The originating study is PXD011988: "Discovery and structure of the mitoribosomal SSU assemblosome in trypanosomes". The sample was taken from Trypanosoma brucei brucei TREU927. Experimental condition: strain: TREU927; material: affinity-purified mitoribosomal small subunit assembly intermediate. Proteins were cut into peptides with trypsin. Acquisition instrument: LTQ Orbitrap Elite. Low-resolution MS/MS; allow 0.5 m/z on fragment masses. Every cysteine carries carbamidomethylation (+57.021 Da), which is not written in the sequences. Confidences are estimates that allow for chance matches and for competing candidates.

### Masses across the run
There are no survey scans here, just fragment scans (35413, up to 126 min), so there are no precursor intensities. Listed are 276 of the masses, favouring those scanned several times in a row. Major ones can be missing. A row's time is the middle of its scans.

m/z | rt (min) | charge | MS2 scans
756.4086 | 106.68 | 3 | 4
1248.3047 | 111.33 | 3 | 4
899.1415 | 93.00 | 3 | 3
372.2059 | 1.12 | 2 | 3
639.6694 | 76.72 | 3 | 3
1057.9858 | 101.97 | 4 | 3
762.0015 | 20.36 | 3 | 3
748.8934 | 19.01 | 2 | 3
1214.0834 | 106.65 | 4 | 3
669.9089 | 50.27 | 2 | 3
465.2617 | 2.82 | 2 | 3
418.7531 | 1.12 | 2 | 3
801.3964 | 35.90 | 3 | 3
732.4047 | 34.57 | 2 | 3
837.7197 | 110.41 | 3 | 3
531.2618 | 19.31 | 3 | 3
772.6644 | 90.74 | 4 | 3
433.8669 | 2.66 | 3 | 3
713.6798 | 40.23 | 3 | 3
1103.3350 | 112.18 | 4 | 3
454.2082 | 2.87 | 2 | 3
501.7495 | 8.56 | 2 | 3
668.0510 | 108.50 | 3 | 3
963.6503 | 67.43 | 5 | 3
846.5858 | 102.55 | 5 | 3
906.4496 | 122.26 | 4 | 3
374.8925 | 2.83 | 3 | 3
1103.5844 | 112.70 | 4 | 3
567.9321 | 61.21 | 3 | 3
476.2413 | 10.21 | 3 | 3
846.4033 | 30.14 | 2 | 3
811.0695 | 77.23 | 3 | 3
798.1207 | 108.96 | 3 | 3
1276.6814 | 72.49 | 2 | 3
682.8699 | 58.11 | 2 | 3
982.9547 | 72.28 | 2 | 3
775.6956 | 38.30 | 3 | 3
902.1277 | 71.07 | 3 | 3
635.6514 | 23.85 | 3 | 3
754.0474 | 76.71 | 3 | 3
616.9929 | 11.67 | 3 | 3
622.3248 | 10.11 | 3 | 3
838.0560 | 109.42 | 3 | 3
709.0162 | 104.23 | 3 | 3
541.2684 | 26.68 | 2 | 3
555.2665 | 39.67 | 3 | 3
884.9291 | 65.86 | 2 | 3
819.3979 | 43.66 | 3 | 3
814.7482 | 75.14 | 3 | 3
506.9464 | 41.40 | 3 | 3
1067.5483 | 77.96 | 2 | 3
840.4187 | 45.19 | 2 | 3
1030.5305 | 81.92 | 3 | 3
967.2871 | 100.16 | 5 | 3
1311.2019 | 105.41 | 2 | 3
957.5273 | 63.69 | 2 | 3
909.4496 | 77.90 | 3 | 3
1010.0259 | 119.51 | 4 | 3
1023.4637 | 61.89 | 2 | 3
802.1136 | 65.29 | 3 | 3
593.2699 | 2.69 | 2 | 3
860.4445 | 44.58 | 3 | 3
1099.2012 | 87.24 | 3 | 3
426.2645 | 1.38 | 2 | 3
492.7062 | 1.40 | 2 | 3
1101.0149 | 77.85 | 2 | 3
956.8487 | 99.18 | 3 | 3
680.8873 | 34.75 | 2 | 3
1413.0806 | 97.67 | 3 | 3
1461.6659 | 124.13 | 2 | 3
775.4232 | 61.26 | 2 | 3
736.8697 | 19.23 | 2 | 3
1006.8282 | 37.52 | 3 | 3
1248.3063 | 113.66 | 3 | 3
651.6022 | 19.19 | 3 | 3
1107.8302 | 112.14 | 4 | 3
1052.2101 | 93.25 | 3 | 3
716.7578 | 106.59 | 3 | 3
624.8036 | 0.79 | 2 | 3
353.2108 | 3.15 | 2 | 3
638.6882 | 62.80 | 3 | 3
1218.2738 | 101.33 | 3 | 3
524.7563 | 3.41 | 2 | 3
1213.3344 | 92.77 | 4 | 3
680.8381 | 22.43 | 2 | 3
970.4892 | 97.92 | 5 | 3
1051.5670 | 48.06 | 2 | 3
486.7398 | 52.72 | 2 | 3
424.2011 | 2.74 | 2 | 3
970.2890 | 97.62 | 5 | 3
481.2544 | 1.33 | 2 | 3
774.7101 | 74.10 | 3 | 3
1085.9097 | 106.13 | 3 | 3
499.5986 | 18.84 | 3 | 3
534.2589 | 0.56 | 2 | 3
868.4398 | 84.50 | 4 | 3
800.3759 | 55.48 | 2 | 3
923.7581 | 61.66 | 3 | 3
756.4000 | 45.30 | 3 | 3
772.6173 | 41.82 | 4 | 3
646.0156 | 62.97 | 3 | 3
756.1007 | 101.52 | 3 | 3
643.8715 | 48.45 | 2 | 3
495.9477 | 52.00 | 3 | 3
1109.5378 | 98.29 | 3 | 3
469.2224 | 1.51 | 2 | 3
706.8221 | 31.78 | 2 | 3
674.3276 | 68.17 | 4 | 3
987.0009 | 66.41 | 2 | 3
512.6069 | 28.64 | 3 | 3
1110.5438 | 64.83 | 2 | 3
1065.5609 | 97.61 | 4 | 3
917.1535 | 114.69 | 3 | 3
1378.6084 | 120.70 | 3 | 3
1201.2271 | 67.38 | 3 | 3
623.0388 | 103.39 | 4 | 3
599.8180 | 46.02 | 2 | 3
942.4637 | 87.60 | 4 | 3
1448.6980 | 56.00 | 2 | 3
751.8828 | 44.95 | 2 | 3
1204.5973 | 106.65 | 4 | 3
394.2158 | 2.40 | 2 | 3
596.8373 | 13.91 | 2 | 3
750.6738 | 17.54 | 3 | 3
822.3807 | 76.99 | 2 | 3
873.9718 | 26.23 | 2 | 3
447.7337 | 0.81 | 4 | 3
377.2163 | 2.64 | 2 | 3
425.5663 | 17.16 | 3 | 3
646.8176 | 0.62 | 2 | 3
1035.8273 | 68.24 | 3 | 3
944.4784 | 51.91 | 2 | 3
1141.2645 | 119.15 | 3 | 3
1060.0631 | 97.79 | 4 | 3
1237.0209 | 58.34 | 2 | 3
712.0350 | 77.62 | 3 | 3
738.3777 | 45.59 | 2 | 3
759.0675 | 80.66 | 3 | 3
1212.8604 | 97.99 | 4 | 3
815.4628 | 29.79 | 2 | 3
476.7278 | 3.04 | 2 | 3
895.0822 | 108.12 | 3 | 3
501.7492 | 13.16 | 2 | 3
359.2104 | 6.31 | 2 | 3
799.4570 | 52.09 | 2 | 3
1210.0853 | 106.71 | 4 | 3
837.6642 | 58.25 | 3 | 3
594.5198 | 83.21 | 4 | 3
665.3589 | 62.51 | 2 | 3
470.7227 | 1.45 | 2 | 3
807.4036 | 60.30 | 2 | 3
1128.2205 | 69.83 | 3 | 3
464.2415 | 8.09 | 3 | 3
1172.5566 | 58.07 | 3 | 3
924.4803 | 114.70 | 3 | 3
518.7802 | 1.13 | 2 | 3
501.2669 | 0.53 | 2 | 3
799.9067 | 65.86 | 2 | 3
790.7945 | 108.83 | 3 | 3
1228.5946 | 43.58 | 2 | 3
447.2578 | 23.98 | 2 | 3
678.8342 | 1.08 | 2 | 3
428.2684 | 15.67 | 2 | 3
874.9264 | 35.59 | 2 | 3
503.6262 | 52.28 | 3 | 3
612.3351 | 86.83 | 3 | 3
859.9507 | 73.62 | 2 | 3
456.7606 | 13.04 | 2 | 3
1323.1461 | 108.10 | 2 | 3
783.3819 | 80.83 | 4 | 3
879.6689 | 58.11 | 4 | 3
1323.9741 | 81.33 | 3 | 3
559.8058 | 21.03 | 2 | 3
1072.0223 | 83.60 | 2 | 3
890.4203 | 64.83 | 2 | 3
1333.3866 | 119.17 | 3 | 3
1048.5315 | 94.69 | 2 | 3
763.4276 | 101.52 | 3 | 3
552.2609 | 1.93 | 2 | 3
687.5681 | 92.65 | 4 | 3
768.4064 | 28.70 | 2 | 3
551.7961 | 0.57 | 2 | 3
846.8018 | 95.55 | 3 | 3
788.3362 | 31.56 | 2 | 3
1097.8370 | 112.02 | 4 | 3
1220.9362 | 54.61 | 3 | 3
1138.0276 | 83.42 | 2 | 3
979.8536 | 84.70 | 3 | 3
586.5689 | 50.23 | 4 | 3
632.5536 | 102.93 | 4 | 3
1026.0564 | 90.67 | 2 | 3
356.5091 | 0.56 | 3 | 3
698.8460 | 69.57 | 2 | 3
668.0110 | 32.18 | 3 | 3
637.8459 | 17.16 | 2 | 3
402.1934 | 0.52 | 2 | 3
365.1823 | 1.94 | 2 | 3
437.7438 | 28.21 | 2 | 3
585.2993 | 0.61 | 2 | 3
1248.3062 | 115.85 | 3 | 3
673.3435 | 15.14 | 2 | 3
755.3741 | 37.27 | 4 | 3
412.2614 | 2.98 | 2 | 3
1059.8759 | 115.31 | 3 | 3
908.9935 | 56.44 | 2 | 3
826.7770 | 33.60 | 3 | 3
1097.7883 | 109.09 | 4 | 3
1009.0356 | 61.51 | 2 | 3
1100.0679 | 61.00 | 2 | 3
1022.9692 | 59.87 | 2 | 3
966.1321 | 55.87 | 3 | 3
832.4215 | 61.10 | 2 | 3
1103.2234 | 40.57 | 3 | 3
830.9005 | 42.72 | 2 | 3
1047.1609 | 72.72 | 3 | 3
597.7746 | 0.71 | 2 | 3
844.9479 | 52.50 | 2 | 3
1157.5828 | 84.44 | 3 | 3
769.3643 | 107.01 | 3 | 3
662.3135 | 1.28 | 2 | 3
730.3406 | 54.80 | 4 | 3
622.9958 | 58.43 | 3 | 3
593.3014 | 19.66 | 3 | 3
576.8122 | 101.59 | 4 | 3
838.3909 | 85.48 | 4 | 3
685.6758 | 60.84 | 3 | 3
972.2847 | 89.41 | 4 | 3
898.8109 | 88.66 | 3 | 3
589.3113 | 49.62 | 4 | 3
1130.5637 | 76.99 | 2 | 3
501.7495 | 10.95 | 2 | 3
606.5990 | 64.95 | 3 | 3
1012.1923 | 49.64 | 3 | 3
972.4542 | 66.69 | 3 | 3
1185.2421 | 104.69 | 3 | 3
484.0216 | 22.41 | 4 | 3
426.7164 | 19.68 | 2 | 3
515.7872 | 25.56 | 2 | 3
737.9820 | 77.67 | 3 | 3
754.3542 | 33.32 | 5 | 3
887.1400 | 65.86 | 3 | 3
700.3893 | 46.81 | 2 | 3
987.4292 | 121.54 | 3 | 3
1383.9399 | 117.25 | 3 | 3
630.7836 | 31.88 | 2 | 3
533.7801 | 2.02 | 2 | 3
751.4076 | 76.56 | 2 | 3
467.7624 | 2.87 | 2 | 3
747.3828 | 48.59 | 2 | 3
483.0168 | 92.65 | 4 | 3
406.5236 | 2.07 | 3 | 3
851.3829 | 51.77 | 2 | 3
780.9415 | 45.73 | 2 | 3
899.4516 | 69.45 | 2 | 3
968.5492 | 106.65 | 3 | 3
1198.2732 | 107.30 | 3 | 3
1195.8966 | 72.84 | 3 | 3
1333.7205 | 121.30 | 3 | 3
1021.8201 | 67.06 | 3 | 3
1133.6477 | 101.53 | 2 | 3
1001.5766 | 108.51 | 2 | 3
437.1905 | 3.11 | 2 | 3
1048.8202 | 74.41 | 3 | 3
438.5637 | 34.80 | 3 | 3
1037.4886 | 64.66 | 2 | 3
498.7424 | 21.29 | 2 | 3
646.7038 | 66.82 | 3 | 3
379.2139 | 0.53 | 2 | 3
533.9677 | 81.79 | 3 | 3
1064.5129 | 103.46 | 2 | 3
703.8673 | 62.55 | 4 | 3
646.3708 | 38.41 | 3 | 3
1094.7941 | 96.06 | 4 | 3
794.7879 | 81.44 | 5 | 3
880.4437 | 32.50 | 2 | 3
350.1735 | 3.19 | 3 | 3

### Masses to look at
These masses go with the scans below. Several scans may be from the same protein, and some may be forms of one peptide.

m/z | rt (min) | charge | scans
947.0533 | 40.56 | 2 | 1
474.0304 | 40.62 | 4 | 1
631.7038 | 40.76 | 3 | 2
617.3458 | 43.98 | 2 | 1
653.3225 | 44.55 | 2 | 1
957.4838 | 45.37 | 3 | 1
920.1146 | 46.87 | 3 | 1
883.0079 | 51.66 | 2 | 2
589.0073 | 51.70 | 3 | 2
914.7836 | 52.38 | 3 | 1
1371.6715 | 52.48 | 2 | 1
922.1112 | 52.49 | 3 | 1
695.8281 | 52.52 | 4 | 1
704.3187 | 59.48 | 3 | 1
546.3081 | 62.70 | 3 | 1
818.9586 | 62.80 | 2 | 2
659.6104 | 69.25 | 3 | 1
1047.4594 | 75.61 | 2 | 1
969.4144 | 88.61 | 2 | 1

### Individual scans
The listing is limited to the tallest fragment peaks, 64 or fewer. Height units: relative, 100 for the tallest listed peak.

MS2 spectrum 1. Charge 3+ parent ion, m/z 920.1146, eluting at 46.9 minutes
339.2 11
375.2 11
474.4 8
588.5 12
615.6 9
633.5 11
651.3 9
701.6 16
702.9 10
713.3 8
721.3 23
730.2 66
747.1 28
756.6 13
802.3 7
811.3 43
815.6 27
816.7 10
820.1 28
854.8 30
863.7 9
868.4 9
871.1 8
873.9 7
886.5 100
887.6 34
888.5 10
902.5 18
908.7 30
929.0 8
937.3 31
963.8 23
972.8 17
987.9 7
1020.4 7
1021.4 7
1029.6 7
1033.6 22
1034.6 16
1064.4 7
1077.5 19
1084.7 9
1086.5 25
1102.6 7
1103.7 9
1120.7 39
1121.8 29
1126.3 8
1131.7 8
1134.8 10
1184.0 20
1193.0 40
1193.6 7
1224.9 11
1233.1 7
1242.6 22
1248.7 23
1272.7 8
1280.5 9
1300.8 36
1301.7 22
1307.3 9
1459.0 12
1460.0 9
Labelled peaks: 375.2 [y3], 474.4 [y4], 588.5 [y5], 701.6 [y6], 815.6 [y7], 1033.6 [y9], 1120.7 [y10], 1248.7 [y11], 1459.0 [y13], 730.2 [y13++], 987.9 [y18++], 1084.7 [b10], 1300.8 [b12], 820.1 [b15++], 863.7 [b16++], 972.8 [b18++], 1029.6 [b19++], 1086.5 [b20++], 1193.0 [b22++], 1102.6 [y10-H2O], 1103.7 [y10-NH3], 868.4 [b8-H2O], 747.1 [b14-H2O++], 1020.4 [b19-H2O++], 1233.1 [b23-H2O++], 886.5 [y8 or b8], 937.3 [y17++ or b17++], 816.7 [y7 isotope], 1034.6 [y9 isotope], 1121.8 [y10 isotope], 1301.7 [b12 isotope], 1460.0 [y13 isotope]
Peptide: SIM[Oxidation]DHANTPTSEPLQSFANINVVEK
Assignment confidence: near certain
Protein: Pentacotripeptide-repeat region of PRORP domain-containing protein (Tb03.5L5.360, Q580V1)

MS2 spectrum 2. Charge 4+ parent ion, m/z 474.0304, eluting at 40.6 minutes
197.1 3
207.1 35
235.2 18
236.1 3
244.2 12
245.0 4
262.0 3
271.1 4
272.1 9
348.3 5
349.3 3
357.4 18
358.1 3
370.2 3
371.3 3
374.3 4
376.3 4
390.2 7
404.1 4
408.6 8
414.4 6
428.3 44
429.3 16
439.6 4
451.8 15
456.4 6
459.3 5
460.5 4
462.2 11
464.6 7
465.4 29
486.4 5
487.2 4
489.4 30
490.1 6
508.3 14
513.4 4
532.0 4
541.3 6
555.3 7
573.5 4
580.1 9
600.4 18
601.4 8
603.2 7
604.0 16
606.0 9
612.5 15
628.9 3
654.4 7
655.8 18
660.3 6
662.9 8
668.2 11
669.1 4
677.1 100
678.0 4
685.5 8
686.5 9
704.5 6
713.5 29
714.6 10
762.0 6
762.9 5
Labelled peaks: 272.1 [y2], 371.3 [y3], 428.3 [y4], 541.3 [y5], 612.5 [b11++], 677.1 [b12++], 451.8 [b12+++], 606.0 [y11-H2O++], 489.4 [b9++ or b13+++], 429.3 [y4 isotope]
Peptide: KKVPLVLAQMDELGVPR
Assignment confidence: near certain
Protein: Pentacotripeptide-repeat region of PRORP domain-containing protein (Tb03.5L5.360, Q580V1)

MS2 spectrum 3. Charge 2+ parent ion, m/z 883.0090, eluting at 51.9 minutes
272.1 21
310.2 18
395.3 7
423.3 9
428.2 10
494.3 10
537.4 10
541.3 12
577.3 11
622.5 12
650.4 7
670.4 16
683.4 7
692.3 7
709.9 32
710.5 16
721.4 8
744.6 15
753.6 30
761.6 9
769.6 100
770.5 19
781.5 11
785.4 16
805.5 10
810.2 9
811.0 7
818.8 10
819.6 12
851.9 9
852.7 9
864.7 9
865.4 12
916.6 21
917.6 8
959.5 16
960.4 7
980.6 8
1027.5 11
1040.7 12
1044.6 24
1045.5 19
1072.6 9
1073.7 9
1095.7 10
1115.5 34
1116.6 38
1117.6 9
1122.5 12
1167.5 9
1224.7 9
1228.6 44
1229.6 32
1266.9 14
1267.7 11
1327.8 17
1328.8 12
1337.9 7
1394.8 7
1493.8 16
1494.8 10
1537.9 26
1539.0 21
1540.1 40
Compared with scan 2, this peptide measures about 128.09 Da lighter. The peaks in common include scan 2's y2, y4 and y5.
Labelled peaks: 272.1 [y2], 428.2 [y4], 541.3 [y5], 670.4 [y6], 785.4 [y7], 916.6 [y8], 1044.6 [y9], 1115.5 [y10], 1228.6 [y11], 1327.8 [y12], 1537.9 [y14], 769.6 [y14++], 537.4 [b5], 650.4 [b6], 980.6 [b9], 1095.7 [b10], 1224.7 [b11], 1337.9 [b12], 1394.8 [b13], 1493.8 [b14], 1027.5 [y9-NH3], 622.5 [a6], 917.6 [y8 isotope], 1045.5 [y9 isotope], 1229.6 [y11 isotope], 1328.8 [y12 isotope], 1494.8 [b14 isotope], 1539.0 [y14 isotope]
Peptide: KVPLVLAQMDELGVPR
Assignment confidence: near certain
Protein: Pentacotripeptide-repeat region of PRORP domain-containing protein (Tb03.5L5.360, Q580V1)

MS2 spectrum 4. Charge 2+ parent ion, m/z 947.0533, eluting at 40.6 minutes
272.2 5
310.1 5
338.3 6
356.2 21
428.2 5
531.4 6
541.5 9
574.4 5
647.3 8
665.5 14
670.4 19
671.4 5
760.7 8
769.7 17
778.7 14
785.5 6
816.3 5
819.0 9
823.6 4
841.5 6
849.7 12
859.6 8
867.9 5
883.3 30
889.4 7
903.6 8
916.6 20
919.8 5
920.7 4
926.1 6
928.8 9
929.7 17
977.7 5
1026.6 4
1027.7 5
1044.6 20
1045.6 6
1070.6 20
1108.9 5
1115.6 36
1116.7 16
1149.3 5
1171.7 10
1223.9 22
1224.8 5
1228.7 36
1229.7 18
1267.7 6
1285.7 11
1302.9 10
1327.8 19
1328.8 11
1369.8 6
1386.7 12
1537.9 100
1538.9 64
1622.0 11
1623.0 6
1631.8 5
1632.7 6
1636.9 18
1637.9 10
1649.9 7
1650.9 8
The same neutral mass as scan 2, at another charge and at about the same time. Recurring here: that scan's y2, y4 and y5.
Labelled peaks: 272.2 [y2], 428.2 [y4], 541.5 [y5], 670.4 [y6], 785.5 [y7], 916.6 [y8], 1044.6 [y9], 1115.6 [y10], 1228.7 [y11], 1327.8 [y12], 1537.9 [y14], 769.7 [y14++], 1636.9 [y15], 819.0 [y15++], 883.3 [y16++], 356.2 [b3], 665.5 [b6], 778.7 [b7], 849.7 [b8], 977.7 [b9], 1108.9 [b10], 1223.9 [b11], 1622.0 [b15], 1026.6 [y9-H2O], 1027.7 [y9-NH3], 338.3 [b3-H2O], 760.7 [b7-H2O], 671.4 [y6 isotope], 1045.6 [y9 isotope], 1116.7 [y10 isotope], 1224.8 [b11 isotope], 1229.7 [y11 isotope], 1328.8 [y12 isotope], 1538.9 [y14 isotope], 1623.0 [b15 isotope], 1637.9 [y15 isotope]
Peptide: KKVPLVLAQMDELGVPR
Assignment confidence: near certain
Protein: Pentacotripeptide-repeat region of PRORP domain-containing protein (Tb03.5L5.360, Q580V1)

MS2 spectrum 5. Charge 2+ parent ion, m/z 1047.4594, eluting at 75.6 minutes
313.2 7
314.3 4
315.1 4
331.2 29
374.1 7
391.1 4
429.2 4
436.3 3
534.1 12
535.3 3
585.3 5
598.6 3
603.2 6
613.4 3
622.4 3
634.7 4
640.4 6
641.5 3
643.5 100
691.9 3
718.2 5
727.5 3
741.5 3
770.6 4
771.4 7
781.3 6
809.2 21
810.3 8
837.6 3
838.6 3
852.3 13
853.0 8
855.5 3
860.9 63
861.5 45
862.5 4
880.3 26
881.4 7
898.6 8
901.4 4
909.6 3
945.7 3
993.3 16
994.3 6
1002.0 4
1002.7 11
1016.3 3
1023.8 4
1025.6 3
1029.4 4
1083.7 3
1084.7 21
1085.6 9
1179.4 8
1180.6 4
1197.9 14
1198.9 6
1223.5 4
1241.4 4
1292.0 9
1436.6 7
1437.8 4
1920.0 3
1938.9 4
Labelled peaks: 331.2 [y2], 643.5 [y10++], 860.9 [y13++], 374.1 [b3], 534.1 [b4], 809.2 [b6], 880.3 [b7], 993.3 [b8], 1179.4 [b9], 1436.6 [b11], 313.2 [y2-H2O], 429.2 [y3-NH3], 640.4 [y5-H2O], 898.6 [y7-NH3], 1084.7 [y8-NH3], 781.3 [a6], 852.3 [a7], 535.3 [b4 isotope], 810.3 [b6 isotope], 881.4 [b7 isotope], 994.3 [b8 isotope], 1085.6 [y8-NH3 isotope], 1180.6 [b9 isotope], 1437.8 [b11 isotope]
Peptide: [Gln->pyro-Glu]-QFDCCDAIWQELVDRR
Assignment confidence: near certain
Protein: Pentacotripeptide-repeat region of PRORP domain-containing protein (Tb03.5L5.360, Q580V1)

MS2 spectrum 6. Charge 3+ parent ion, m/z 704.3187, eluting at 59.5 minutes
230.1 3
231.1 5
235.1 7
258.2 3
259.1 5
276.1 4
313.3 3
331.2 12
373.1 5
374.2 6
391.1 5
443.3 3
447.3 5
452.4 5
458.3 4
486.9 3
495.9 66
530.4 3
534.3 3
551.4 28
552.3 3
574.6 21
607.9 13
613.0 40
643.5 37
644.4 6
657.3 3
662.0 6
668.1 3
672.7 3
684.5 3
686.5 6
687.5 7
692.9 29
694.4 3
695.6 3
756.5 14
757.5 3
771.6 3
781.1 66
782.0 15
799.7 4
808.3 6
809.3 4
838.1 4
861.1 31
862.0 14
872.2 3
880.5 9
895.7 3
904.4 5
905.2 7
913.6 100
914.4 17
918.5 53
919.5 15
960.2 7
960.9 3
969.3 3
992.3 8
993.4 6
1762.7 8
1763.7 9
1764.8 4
Relative to scan 5, the neutral mass is about 17.03 Da heavier. Recurring here: scan 5's y2, y10++ and y13++. Moved by the same mass: that scan's b3 to 391.1.
Labelled peaks: 331.2 [y2], 458.3 [y7++], 551.4 [y8++], 607.9 [y9++], 643.5 [y10++], 781.1 [y12++], 861.1 [y13++], 574.6 [y13+++], 918.5 [y14++], 613.0 [y14+++], 276.1 [b2], 391.1 [b3], 969.3 [b15++], 313.3 [y2-H2O], 258.2 [b2-H2O], 259.1 [b2-NH3], 373.1 [b3-H2O], 374.2 [b3-NH3], 534.3 [b4-NH3], 808.3 [b6-H2O], 1762.7 [b14-H2O], 1763.7 [b14-NH3], 1764.8 [b14-NH3 isotope]
Peptide: QFDCCDAIWQELVDRR
Assignment confidence: near certain
Protein: Pentacotripeptide-repeat region of PRORP domain-containing protein (Tb03.5L5.360, Q580V1)

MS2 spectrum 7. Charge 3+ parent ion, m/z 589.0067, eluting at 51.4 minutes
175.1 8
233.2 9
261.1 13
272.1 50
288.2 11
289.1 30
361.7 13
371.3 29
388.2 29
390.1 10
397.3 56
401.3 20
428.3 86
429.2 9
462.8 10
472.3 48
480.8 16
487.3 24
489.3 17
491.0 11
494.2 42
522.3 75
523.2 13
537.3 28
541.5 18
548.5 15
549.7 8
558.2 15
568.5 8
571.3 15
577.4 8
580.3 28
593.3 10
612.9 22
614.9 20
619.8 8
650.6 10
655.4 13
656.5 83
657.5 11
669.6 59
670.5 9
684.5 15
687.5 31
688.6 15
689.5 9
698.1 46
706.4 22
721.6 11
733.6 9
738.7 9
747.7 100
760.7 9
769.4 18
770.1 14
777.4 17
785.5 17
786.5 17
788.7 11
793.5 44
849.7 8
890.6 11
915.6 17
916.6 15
The same neutral mass as scan 3, at another charge and at about the same time. Recurring here: that scan's b5, y2, y4, y5, y7 and y14++.
Labelled peaks: 175.1 [y1], 272.1 [y2], 371.3 [y3], 428.3 [y4], 541.5 [y5], 785.5 [y7], 558.2 [y10++], 614.9 [y11++], 769.4 [y14++], 537.3 [b5], 721.6 [b7], 849.7 [b8], 491.0 [b9++], 548.5 [b10++], 612.9 [b11++], 669.6 [b12++], 698.1 [b13++], 747.7 [b14++], 429.2 [y4 isotope]
Peptide: KVPLVLAQMDELGVPR
Assignment confidence: near certain
Protein: Pentacotripeptide-repeat region of PRORP domain-containing protein (Tb03.5L5.360, Q580V1)

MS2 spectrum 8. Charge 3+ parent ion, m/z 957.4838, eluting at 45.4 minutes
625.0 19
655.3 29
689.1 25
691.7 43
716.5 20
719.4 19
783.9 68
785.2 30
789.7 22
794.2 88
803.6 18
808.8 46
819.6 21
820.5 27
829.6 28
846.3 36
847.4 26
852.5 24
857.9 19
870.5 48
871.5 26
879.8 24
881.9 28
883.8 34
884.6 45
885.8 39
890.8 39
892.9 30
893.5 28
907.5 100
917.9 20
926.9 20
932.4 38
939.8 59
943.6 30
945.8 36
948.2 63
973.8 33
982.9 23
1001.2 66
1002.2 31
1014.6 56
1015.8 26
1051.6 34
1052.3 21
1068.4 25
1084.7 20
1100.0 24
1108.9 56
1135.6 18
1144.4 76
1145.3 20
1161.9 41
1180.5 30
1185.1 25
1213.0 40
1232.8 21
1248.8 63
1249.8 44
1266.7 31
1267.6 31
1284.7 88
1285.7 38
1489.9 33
Labelled peaks: 716.5 [y6], 829.6 [y7], 943.6 [y8], 1014.6 [y9], 1161.9 [y10], 1248.8 [y11], 625.0 [y11++], 689.1 [y12++], 1489.9 [y13], 794.2 [y14++], 1001.2 [y18++], 1051.6 [y19++], 1108.9 [y20++], 1144.4 [y21++], 1213.0 [y22++], 655.3 [b6], 870.5 [b8], 1068.4 [b10], 1284.7 [b12], 691.7 [b13++], 852.5 [b8-H2O], 871.5 [b8 isotope], 1015.8 [y9 isotope], 1249.8 [y11 isotope], 1285.7 [b12 isotope]
Peptide: SIMDHANTPTSEPLQSFANINVVEKK
Assignment confidence: near certain
Protein: Pentacotripeptide-repeat region of PRORP domain-containing protein (Tb03.5L5.360, Q580V1)

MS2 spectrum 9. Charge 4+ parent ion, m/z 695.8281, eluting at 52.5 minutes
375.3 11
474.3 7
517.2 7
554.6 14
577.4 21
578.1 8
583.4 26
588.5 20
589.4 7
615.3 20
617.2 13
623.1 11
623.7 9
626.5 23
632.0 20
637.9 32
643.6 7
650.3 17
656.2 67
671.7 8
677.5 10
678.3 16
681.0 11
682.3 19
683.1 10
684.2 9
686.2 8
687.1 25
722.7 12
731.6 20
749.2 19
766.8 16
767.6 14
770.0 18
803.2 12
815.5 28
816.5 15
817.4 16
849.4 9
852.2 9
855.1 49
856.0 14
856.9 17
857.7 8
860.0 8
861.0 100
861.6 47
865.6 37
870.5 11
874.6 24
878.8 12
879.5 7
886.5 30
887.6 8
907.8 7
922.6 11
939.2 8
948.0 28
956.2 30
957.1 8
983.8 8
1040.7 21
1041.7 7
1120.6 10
Against scan 1, this peptide measures about 21.96 Da heavier. The peaks in common include that scan's y3, y4, y5, y7 and y10. Shifted by that mass, divided by the ion's charge: that scan's b16++ to 874.6, b18++ to 983.8, b19++ to 1040.7.
Labelled peaks: 375.3 [y3], 474.3 [y4], 588.5 [y5], 815.5 [y7], 886.5 [y8], 517.2 [y9++], 1120.6 [y10], 856.9 [y15++], 907.8 [y16++], 956.2 [y17++], 861.0 [y23+++], 870.5 [b8], 766.8 [b14++], 874.6 [b16++], 948.0 [b17++], 983.8 [b18++], 1040.7 [b19++], 865.6 [b16-H2O++], 939.2 [b17-H2O++], 589.4 [y5 isotope], 816.5 [y7 isotope], 887.6 [y8 isotope]
Peptide: SIMDHANTPTSEPLQSFANINVVEK with a calcium ion in place of two protons (+37.947 Da) (unlocalised)
Assignment confidence: very likely
Protein: Pentacotripeptide-repeat region of PRORP domain-containing protein (Tb03.5L5.360, Q580V1)

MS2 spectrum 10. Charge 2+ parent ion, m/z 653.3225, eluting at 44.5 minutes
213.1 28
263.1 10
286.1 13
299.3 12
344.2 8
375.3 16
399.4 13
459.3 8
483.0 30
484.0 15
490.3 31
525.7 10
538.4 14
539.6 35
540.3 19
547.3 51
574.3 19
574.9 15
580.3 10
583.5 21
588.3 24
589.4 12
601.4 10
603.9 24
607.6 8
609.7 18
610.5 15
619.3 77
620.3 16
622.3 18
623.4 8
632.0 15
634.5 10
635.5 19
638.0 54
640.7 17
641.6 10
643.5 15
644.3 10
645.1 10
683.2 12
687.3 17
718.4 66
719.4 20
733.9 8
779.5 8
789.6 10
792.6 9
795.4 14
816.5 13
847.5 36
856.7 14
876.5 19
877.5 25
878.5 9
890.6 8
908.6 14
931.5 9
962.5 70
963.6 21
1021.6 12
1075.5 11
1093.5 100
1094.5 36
Labelled peaks: 375.3 [y3], 490.3 [y4], 619.3 [y5], 718.4 [y6], 847.5 [y7], 962.5 [y8], 1093.5 [y9], 547.3 [y9++], 603.9 [y10++], 213.1 [b2], 344.2 [b3], 459.3 [b4], 588.3 [b5], 687.3 [b6], 816.5 [b7], 931.5 [b8], 1075.5 [y9-H2O], 589.4 [b5 isotope], 620.3 [y5 isotope], 719.4 [y6 isotope], 963.6 [y8 isotope], 1094.5 [y9 isotope]
Peptide: VLMDEVEDSLR
Assignment confidence: near certain
Protein: Pentacotripeptide-repeat region of PRORP domain-containing protein (Tb03.5L5.360, Q580V1)

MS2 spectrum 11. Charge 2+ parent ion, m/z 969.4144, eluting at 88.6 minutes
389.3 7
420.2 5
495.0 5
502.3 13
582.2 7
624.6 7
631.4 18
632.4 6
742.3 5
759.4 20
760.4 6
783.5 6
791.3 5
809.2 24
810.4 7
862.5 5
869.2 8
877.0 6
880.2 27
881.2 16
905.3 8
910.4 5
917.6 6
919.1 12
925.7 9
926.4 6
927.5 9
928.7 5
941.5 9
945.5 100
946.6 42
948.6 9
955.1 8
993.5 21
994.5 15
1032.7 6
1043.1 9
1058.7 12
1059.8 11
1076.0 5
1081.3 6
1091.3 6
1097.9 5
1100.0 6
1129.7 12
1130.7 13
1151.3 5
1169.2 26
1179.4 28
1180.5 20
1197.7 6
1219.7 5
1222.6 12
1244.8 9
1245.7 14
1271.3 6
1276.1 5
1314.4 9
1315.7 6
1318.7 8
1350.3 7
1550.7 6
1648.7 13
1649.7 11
Compared with scan 5, the neutral mass is about 156.09 Da lighter. The peaks in common include that scan's b6, b7, b8 and b9.
Labelled peaks: 389.3 [y3], 502.3 [y4], 631.4 [y5], 759.4 [y6], 945.5 [y7], 1058.7 [y8], 1129.7 [y9], 1244.8 [y10], 809.2 [b6], 880.2 [b7], 993.5 [b8], 1179.4 [b9], 1648.7 [b13], 742.3 [y6-NH3], 927.5 [y7-H2O], 791.3 [b6-H2O], 632.4 [y5 isotope], 760.4 [y6 isotope], 810.4 [b6 isotope], 881.2 [b7 isotope], 928.7 [y7-H2O isotope], 946.6 [y7 isotope], 994.5 [b8 isotope], 1180.5 [b9 isotope], 1649.7 [b13 isotope]
Peptide: [Gln->pyro-Glu]-QFDCCDAIWQELVDR
Assignment confidence: near certain
Protein: Pentacotripeptide-repeat region of PRORP domain-containing protein (Tb03.5L5.360, Q580V1)

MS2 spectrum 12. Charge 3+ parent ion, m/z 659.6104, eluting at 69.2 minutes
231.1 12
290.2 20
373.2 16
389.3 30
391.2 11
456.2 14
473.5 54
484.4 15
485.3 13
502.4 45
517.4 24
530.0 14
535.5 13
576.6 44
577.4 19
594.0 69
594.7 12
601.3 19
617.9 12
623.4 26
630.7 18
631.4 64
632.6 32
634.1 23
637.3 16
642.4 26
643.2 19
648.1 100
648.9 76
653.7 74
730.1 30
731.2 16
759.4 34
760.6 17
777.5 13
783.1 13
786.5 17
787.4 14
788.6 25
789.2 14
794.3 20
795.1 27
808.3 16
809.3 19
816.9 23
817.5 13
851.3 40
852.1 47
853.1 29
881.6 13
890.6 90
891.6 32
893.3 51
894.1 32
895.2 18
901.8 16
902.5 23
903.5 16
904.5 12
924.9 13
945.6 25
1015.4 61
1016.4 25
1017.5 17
Against scan 11, this peptide measures about 39.00 Da heavier. Shared peaks include that scan's y3, y4, y5, y6 and y7.
Labelled peaks: 290.2 [y2], 389.3 [y3], 502.4 [y4], 631.4 [y5], 759.4 [y6], 945.6 [y7], 473.5 [y7++], 530.0 [y8++], 634.1 [y10++], 851.3 [y13++], 924.9 [y14++], 391.2 [b3], 795.1 [b12++], 373.2 [b3-H2O], 653.7 [p-H2O+++], 632.6 [y5 isotope]
Peptide: QFDCCDAIWQELVDR + a sodium ion in place of a proton (+21.982 Da) (site open)
Assignment confidence: very likely
Protein: Pentacotripeptide-repeat region of PRORP domain-containing protein (Tb03.5L5.360, Q580V1)

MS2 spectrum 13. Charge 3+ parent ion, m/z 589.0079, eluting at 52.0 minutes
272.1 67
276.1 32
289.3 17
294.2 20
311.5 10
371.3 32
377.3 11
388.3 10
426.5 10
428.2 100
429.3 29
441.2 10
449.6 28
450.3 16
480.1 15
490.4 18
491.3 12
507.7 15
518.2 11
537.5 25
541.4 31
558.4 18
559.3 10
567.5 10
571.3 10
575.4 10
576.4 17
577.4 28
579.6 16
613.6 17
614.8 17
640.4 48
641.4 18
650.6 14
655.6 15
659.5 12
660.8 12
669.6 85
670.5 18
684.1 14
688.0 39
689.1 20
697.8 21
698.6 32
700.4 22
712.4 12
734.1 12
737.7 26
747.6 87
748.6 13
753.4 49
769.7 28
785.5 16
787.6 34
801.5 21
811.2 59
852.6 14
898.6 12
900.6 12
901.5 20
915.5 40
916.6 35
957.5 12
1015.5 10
Same neutral mass as scan 3, in a different charge state and at about the same time. The peaks in common include that scan's b5, b6, y2, y4, y5, y7 and y14++.
Labelled peaks: 272.1 [y2], 371.3 [y3], 428.2 [y4], 541.4 [y5], 785.5 [y7], 558.4 [y10++], 614.8 [y11++], 769.7 [y14++], 537.5 [b5], 650.6 [b6], 669.6 [b12++], 747.6 [b14++], 429.3 [y4 isotope]
Peptide: KVPLVLAQMDELGVPR
Assignment confidence: near certain
Protein: Pentacotripeptide-repeat region of PRORP domain-containing protein (Tb03.5L5.360, Q580V1)

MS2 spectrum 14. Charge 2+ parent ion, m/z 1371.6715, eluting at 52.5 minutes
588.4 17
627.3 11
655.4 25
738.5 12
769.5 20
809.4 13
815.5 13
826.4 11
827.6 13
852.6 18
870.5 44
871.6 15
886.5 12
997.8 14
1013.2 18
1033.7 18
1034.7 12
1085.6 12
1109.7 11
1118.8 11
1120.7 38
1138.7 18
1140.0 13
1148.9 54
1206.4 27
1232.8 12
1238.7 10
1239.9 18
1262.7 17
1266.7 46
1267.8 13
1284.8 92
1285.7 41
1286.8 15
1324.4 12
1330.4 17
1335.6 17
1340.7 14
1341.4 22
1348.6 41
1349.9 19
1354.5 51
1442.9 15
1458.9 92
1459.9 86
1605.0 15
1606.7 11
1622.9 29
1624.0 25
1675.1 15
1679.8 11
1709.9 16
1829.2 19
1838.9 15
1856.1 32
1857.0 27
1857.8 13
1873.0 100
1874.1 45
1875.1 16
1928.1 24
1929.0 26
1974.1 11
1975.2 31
Relative to scan 1, the neutral mass is about 15.99 Da lighter. The peaks in common include scan 1's y5, y7, y9, y10 and y13. Shifted by that mass: that scan's b12 to 1284.8.
Labelled peaks: 588.4 [y5], 815.5 [y7], 886.5 [y8], 1033.7 [y9], 1120.7 [y10], 1458.9 [y13], 1675.1 [y15], 1873.0 [y17], 1974.1 [y18], 1148.9 [y21++], 1206.4 [y22++], 655.4 [b6], 769.5 [b7], 870.5 [b8], 1284.8 [b12], 1622.9 [b15], 1709.9 [b16], 1857.0 [b17], 1928.1 [b18], 1856.1 [y17-NH3], 852.6 [b8-H2O], 1138.7 [b11-NH3], 1266.7 [b12-H2O], 1838.9 [b17-H2O], 627.3 [a6], 871.6 [b8 isotope], 1034.7 [y9 isotope], 1267.8 [b12-H2O isotope], 1285.7 [b12 isotope], 1459.9 [y13 isotope], 1624.0 [b15 isotope], 1874.1 [y17 isotope], 1929.0 [b18 isotope]
Peptide: SIMDHANTPTSEPLQSFANINVVEK
Assignment confidence: near certain
Protein: Pentacotripeptide-repeat region of PRORP domain-containing protein (Tb03.5L5.360, Q580V1)

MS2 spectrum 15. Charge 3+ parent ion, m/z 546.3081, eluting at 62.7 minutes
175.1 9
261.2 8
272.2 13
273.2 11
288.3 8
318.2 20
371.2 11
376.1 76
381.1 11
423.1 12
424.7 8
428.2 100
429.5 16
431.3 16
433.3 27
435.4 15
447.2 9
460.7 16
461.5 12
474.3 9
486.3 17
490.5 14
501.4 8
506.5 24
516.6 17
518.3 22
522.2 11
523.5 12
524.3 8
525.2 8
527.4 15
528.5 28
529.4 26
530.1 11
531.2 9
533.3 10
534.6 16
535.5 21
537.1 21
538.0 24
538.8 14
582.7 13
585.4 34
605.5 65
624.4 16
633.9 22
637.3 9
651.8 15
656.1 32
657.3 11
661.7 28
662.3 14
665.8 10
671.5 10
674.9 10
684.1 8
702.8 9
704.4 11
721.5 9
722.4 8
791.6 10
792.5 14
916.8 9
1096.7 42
Compared with scan 7, the neutral mass is about 128.10 Da lighter. Recurring here: scan 7's y1, y2, y3 and y4. Shifted by that mass, divided by the ion's charge: scan 7's b8 to 721.5 (b7 here), b12++ to 605.5 (b11++ here), b13++ to 633.9 (b12++ here).
Labelled peaks: 175.1 [y1], 272.2 [y2], 371.2 [y3], 428.2 [y4], 522.2 [b5], 721.5 [b7], 1096.7 [b10], 605.5 [b11++], 633.9 [b12++], 288.3 [b6-H2O++]
Peptide: VPLVLAQMDELGVPR
Assignment confidence: near certain
Protein: Pentacotripeptide-repeat region of PRORP domain-containing protein (Tb03.5L5.360, Q580V1)

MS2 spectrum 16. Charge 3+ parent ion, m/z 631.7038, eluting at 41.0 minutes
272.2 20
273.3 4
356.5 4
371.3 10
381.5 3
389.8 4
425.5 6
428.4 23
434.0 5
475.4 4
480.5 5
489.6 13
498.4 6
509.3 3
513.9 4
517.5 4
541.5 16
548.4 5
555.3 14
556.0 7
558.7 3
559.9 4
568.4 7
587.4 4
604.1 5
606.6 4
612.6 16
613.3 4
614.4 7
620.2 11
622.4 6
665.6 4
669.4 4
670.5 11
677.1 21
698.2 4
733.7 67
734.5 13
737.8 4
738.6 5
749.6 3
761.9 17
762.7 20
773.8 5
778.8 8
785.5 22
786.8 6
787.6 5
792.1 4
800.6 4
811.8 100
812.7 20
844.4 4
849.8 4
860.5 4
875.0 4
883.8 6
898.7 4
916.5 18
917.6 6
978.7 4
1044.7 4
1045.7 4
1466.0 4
The same neutral mass as scan 4, at another charge and at about the same time. Shared peaks include scan 4's b8, y2, y4, y5, y6, y7, y8 and y9.
Labelled peaks: 272.2 [y2], 371.3 [y3], 428.4 [y4], 541.5 [y5], 670.5 [y6], 785.5 [y7], 916.5 [y8], 1044.7 [y9], 356.5 [b3], 665.6 [b6], 778.8 [b7], 389.8 [b7++], 849.8 [b8], 489.6 [b9++], 555.3 [b10++], 612.6 [b11++], 677.1 [b12++], 1466.0 [b13], 733.7 [b13++], 761.9 [b14++], 811.8 [b15++], 917.6 [y8 isotope]
Peptide: KKVPLVLAQMDELGVPR
Assignment confidence: near certain
Protein: Pentacotripeptide-repeat region of PRORP domain-containing protein (Tb03.5L5.360, Q580V1)

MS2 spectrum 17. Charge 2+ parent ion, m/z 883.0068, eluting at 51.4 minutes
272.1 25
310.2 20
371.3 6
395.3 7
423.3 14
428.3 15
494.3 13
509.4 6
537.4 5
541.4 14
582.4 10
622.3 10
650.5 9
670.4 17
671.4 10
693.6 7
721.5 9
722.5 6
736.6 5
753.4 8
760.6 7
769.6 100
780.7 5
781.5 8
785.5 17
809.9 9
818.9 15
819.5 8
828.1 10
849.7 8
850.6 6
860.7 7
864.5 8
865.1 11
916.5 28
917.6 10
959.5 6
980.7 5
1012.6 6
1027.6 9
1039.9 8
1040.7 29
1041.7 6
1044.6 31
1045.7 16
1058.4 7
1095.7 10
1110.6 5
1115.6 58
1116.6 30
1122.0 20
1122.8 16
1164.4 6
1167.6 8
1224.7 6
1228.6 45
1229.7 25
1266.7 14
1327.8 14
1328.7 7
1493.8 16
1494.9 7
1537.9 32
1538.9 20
The same neutral mass as scan 7, in a different charge state and at about the same time. The peaks in common include scan 7's b7, b8, y2, y3, y4, y5, y7 and y14++.
Labelled peaks: 272.1 [y2], 371.3 [y3], 428.3 [y4], 541.4 [y5], 670.4 [y6], 785.5 [y7], 916.5 [y8], 1044.6 [y9], 1115.6 [y10], 1228.6 [y11], 1327.8 [y12], 1537.9 [y14], 769.6 [y14++], 537.4 [b5], 650.5 [b6], 721.5 [b7], 849.7 [b8], 980.7 [b9], 1095.7 [b10], 1224.7 [b11], 1493.8 [b14], 1027.6 [y9-NH3], 760.6 [y14-H2O++], 509.4 [a5], 693.6 [a7], 917.6 [y8 isotope], 1045.7 [y9 isotope], 1116.6 [y10 isotope], 1229.7 [y11 isotope], 1328.7 [y12 isotope], 1494.9 [b14 isotope], 1538.9 [y14 isotope]
Peptide: KVPLVLAQMDELGVPR
Assignment confidence: near certain
Protein: Pentacotripeptide-repeat region of PRORP domain-containing protein (Tb03.5L5.360, Q580V1)

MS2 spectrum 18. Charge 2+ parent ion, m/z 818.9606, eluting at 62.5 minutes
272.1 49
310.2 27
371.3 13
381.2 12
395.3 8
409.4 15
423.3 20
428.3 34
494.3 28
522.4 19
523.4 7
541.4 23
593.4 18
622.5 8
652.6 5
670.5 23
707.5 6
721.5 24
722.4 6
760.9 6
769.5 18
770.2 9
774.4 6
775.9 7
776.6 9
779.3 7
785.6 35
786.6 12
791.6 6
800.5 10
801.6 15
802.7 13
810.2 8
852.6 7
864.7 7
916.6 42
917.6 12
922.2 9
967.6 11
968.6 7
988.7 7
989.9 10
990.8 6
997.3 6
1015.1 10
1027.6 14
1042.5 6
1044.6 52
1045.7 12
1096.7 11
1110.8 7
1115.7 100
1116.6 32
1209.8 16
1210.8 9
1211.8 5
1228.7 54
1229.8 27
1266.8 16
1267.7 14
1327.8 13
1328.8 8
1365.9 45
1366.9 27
Same neutral mass as scan 15, at another charge and at about the same time. The peaks in common include scan 15's b5, b7, b10, y2, y3 and y4.
Labelled peaks: 272.1 [y2], 371.3 [y3], 428.3 [y4], 541.4 [y5], 670.5 [y6], 785.6 [y7], 916.6 [y8], 1044.6 [y9], 1115.7 [y10], 1228.7 [y11], 1327.8 [y12], 769.5 [y14++], 310.2 [b3], 409.4 [b4], 522.4 [b5], 593.4 [b6], 721.5 [b7], 852.6 [b8], 967.6 [b9], 1096.7 [b10], 1209.8 [b11], 1266.8 [b12], 1365.9 [b13], 652.6 [y6-H2O], 1027.6 [y9-NH3], 494.3 [a5], 810.2 [p-H2O++], 722.4 [b7 isotope], 786.6 [y7 isotope], 917.6 [y8 isotope], 968.6 [b9 isotope], 1045.7 [y9 isotope], 1116.6 [y10 isotope], 1210.8 [b11 isotope], 1229.8 [y11 isotope], 1267.7 [b12 isotope], 1328.8 [y12 isotope], 1366.9 [b13 isotope]
Peptide: VPLVLAQMDELGVPR
Assignment confidence: near certain
Protein: Pentacotripeptide-repeat region of PRORP domain-containing protein (Tb03.5L5.360, Q580V1)

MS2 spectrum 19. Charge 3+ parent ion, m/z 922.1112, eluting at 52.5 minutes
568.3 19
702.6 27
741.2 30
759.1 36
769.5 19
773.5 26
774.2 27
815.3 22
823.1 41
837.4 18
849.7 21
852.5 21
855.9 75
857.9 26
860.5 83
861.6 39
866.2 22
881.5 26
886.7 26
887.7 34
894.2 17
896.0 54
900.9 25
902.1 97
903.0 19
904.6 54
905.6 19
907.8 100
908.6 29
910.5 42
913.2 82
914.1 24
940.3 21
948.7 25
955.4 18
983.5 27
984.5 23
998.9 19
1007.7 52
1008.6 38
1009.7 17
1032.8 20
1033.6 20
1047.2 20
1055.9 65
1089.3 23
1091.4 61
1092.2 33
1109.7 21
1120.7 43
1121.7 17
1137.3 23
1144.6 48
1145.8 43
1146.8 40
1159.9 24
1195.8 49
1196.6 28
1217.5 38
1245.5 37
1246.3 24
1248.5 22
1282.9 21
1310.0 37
Compared with scan 14, the neutral mass is about 21.98 Da heavier. Recurring here: that scan's b7, y7, y8 and y10. Shifted by that mass, divided by the ion's charge: scan 14's y21++ to 1159.9, y22++ to 1217.5.
Labelled peaks: 815.3 [y7], 886.7 [y8], 1120.7 [y10], 1248.5 [y11], 998.9 [y18++], 1055.9 [y19++], 1091.4 [y20++], 1159.9 [y21++], 773.5 [y21+++], 1217.5 [y22++], 1282.9 [y23++], 769.5 [b7], 702.6 [b13++], 759.1 [b14++], 823.1 [b15++], 940.3 [b17++], 1032.8 [b19++], 1089.3 [b20++], 1195.8 [b22++], 1245.5 [b23++], 1310.0 [b24++], 1121.7 [y10 isotope]
Peptide: SIMDHANTPTSEPLQSFANINVVEK and a sodium ion in place of a proton (+21.982 Da), position not fixed by the fragments
Assignment confidence: very likely
Protein: Pentacotripeptide-repeat region of PRORP domain-containing protein (Tb03.5L5.360, Q580V1)

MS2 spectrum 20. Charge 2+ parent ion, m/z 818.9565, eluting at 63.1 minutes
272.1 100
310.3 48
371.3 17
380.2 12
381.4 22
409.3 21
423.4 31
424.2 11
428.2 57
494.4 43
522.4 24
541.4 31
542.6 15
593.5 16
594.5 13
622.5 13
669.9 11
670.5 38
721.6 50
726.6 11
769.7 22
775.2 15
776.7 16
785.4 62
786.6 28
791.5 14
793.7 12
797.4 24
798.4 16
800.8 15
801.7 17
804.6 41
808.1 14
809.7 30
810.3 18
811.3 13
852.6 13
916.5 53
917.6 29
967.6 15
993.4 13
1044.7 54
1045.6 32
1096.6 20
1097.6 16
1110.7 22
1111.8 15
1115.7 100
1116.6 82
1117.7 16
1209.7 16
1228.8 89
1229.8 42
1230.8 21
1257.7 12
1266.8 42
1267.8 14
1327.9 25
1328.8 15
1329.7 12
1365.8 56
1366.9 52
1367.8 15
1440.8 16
Same neutral mass as scan 15, at another charge and at about the same time. Recurring here: that scan's b5, b7, b10, y2, y3 and y4.
Labelled peaks: 272.1 [y2], 371.3 [y3], 428.2 [y4], 541.4 [y5], 670.5 [y6], 785.4 [y7], 916.5 [y8], 1044.7 [y9], 1115.7 [y10], 1228.8 [y11], 1327.9 [y12], 1440.8 [y13], 769.7 [y14++], 310.3 [b3], 409.3 [b4], 522.4 [b5], 593.5 [b6], 721.6 [b7], 852.6 [b8], 967.6 [b9], 1096.6 [b10], 1209.7 [b11], 1266.8 [b12], 1365.8 [b13], 381.4 [a4], 494.4 [a5], 809.7 [p-H2O++], 542.6 [y5 isotope], 786.6 [y7 isotope], 917.6 [y8 isotope], 1045.6 [y9 isotope], 1097.6 [b10 isotope], 1116.6 [y10 isotope], 1229.8 [y11 isotope], 1267.8 [b12 isotope], 1328.8 [y12 isotope], 1366.9 [b13 isotope]
Peptide: VPLVLAQMDELGVPR
Assignment confidence: near certain
Protein: Pentacotripeptide-repeat region of PRORP domain-containing protein (Tb03.5L5.360, Q580V1)

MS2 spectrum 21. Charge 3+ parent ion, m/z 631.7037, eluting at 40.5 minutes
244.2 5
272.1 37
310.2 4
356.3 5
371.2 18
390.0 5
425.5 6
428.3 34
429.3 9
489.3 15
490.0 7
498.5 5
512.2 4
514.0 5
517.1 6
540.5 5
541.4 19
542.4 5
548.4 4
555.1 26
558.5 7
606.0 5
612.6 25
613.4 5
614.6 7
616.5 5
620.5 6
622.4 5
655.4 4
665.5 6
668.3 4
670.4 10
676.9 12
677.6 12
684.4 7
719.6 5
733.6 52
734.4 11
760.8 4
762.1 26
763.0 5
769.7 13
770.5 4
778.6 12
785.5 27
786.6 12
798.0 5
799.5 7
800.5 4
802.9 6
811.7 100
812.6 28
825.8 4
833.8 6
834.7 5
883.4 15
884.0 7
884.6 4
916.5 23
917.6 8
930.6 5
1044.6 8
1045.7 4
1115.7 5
The same precursor as scan 16. Shared peaks include that scan's y2, y3, y4, y5, y6, y7, y8 and y9.
Labelled peaks: 272.1 [y2], 371.2 [y3], 428.3 [y4], 541.4 [y5], 670.4 [y6], 785.5 [y7], 916.5 [y8], 1044.6 [y9], 1115.7 [y10], 558.5 [y10++], 769.7 [y14++], 883.4 [y16++], 356.3 [b3], 665.5 [b6], 778.6 [b7], 555.1 [b10++], 612.6 [b11++], 676.9 [b12++], 733.6 [b13++], 762.1 [b14++], 811.7 [b15++], 548.4 [b5-H2O], 489.3 [b9++ or b13+++], 429.3 [y4 isotope], 542.4 [y5 isotope], 786.6 [y7 isotope], 917.6 [y8 isotope], 1045.7 [y9 isotope]
Peptide: KKVPLVLAQMDELGVPR
Assignment confidence: near certain
Protein: Pentacotripeptide-repeat region of PRORP domain-containing protein (Tb03.5L5.360, Q580V1)

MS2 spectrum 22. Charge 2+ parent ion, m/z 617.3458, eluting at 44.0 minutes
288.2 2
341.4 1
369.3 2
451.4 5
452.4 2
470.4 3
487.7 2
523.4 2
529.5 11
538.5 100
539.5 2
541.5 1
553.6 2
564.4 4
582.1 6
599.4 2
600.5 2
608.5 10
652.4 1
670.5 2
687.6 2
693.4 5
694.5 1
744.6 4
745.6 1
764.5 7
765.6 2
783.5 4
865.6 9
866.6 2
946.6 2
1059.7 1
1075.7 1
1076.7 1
Labelled peaks: 288.2 [y2], 451.4 [y3], 564.4 [y4], 693.4 [y5], 764.5 [y6], 865.6 [y7], 538.5 [y9++], 582.1 [y10++], 369.3 [b4], 470.4 [b5], 783.5 [b8], 946.6 [b9], 529.5 [y9-H2O++], 523.4 [b6-H2O], 652.4 [b7-H2O], 608.5 [p-H2O++], 694.5 [y5 isotope], 866.6 [y7 isotope]
Peptide: ASPLTAELYLR
Assignment confidence: near certain
Protein: Pentacotripeptide-repeat region of PRORP domain-containing protein (Tb03.5L5.360, Q580V1)

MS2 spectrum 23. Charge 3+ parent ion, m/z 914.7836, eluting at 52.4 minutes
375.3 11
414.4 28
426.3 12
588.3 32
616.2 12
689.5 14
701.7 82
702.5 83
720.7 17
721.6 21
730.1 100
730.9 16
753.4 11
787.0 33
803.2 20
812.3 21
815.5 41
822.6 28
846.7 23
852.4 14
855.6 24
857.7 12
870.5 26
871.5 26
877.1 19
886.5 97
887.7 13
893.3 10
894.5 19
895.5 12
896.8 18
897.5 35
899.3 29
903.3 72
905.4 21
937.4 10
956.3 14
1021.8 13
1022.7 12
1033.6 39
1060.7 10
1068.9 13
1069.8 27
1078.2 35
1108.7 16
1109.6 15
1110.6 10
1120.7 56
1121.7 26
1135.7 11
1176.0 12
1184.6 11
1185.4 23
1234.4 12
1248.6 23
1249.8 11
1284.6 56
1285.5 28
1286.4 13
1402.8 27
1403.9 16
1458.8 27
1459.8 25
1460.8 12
Same neutral mass as scan 14, at another charge and at about the same time. Shared peaks include that scan's b8, b12, y5, y7, y8, y9, y10 and y13.
Labelled peaks: 375.3 [y3], 588.3 [y5], 815.5 [y7], 886.5 [y8], 1033.6 [y9], 1120.7 [y10], 1248.6 [y11], 1458.8 [y13], 730.1 [y13++], 870.5 [b8], 1284.6 [b12], 855.6 [b16++], 1021.8 [b19++], 1078.2 [b20++], 1184.6 [b22++], 1234.4 [b23++], 852.4 [b8-H2O], 887.7 [y8 isotope], 1121.7 [y10 isotope], 1285.5 [b12 isotope], 1459.8 [y13 isotope]
Peptide: SIMDHANTPTSEPLQSFANINVVEK
Assignment confidence: near certain
Protein: Pentacotripeptide-repeat region of PRORP domain-containing protein (Tb03.5L5.360, Q580V1)

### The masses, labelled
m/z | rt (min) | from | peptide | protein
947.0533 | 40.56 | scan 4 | KKVPLVLAQMDELGVPR | Tb03.5L5.360
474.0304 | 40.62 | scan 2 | KKVPLVLAQMDELGVPR | Tb03.5L5.360
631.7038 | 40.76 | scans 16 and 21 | KKVPLVLAQMDELGVPR | Tb03.5L5.360
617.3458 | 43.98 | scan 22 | ASPLTAELYLR | Tb03.5L5.360
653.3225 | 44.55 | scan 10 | VLMDEVEDSLR | Tb03.5L5.360
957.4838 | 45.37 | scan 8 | SIMDHANTPTSEPLQSFANINVVEKK | Tb03.5L5.360
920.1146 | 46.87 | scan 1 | SIM[Oxidation]DHANTPTSEPLQSFANINVVEK | Tb03.5L5.360
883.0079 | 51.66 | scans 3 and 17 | KVPLVLAQMDELGVPR | Tb03.5L5.360
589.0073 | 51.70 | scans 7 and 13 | KVPLVLAQMDELGVPR | Tb03.5L5.360
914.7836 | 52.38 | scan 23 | SIMDHANTPTSEPLQSFANINVVEK | Tb03.5L5.360
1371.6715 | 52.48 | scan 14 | SIMDHANTPTSEPLQSFANINVVEK | Tb03.5L5.360
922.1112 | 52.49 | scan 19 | SIMDHANTPTSEPLQSFANINVVEK and a sodium ion in place of a proton (+21.982 Da), position not fixed by the fragments | Tb03.5L5.360
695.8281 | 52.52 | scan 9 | SIMDHANTPTSEPLQSFANINVVEK and a calcium ion in place of two protons (+37.947 Da), position not fixed by the fragments | Tb03.5L5.360
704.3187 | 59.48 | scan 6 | QFDCCDAIWQELVDRR | Tb03.5L5.360
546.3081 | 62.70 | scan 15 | VPLVLAQMDELGVPR | Tb03.5L5.360
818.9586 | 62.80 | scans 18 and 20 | VPLVLAQMDELGVPR | Tb03.5L5.360
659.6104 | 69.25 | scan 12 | QFDCCDAIWQELVDR plus a sodium ion in place of a proton (+21.982 Da), site not determined | Tb03.5L5.360
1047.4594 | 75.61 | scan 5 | [Gln->pyro-Glu]-QFDCCDAIWQELVDRR | Tb03.5L5.360
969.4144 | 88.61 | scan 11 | [Gln->pyro-Glu]-QFDCCDAIWQELVDR | Tb03.5L5.360

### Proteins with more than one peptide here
- Scans 1, 2, 3, 4, 5, 6, 7, 8, 9, 10, 11, 12, 13, 14, 15, 16, 17, 18, 19, 20, 21, 22 and 23: 9 peptides of Pentacotripeptide-repeat region of PRORP domain-containing protein (Tb03.5L5.360, Q580V1). These scans cover residues 293-308, 312-364 and 370-380 of its 581 residues.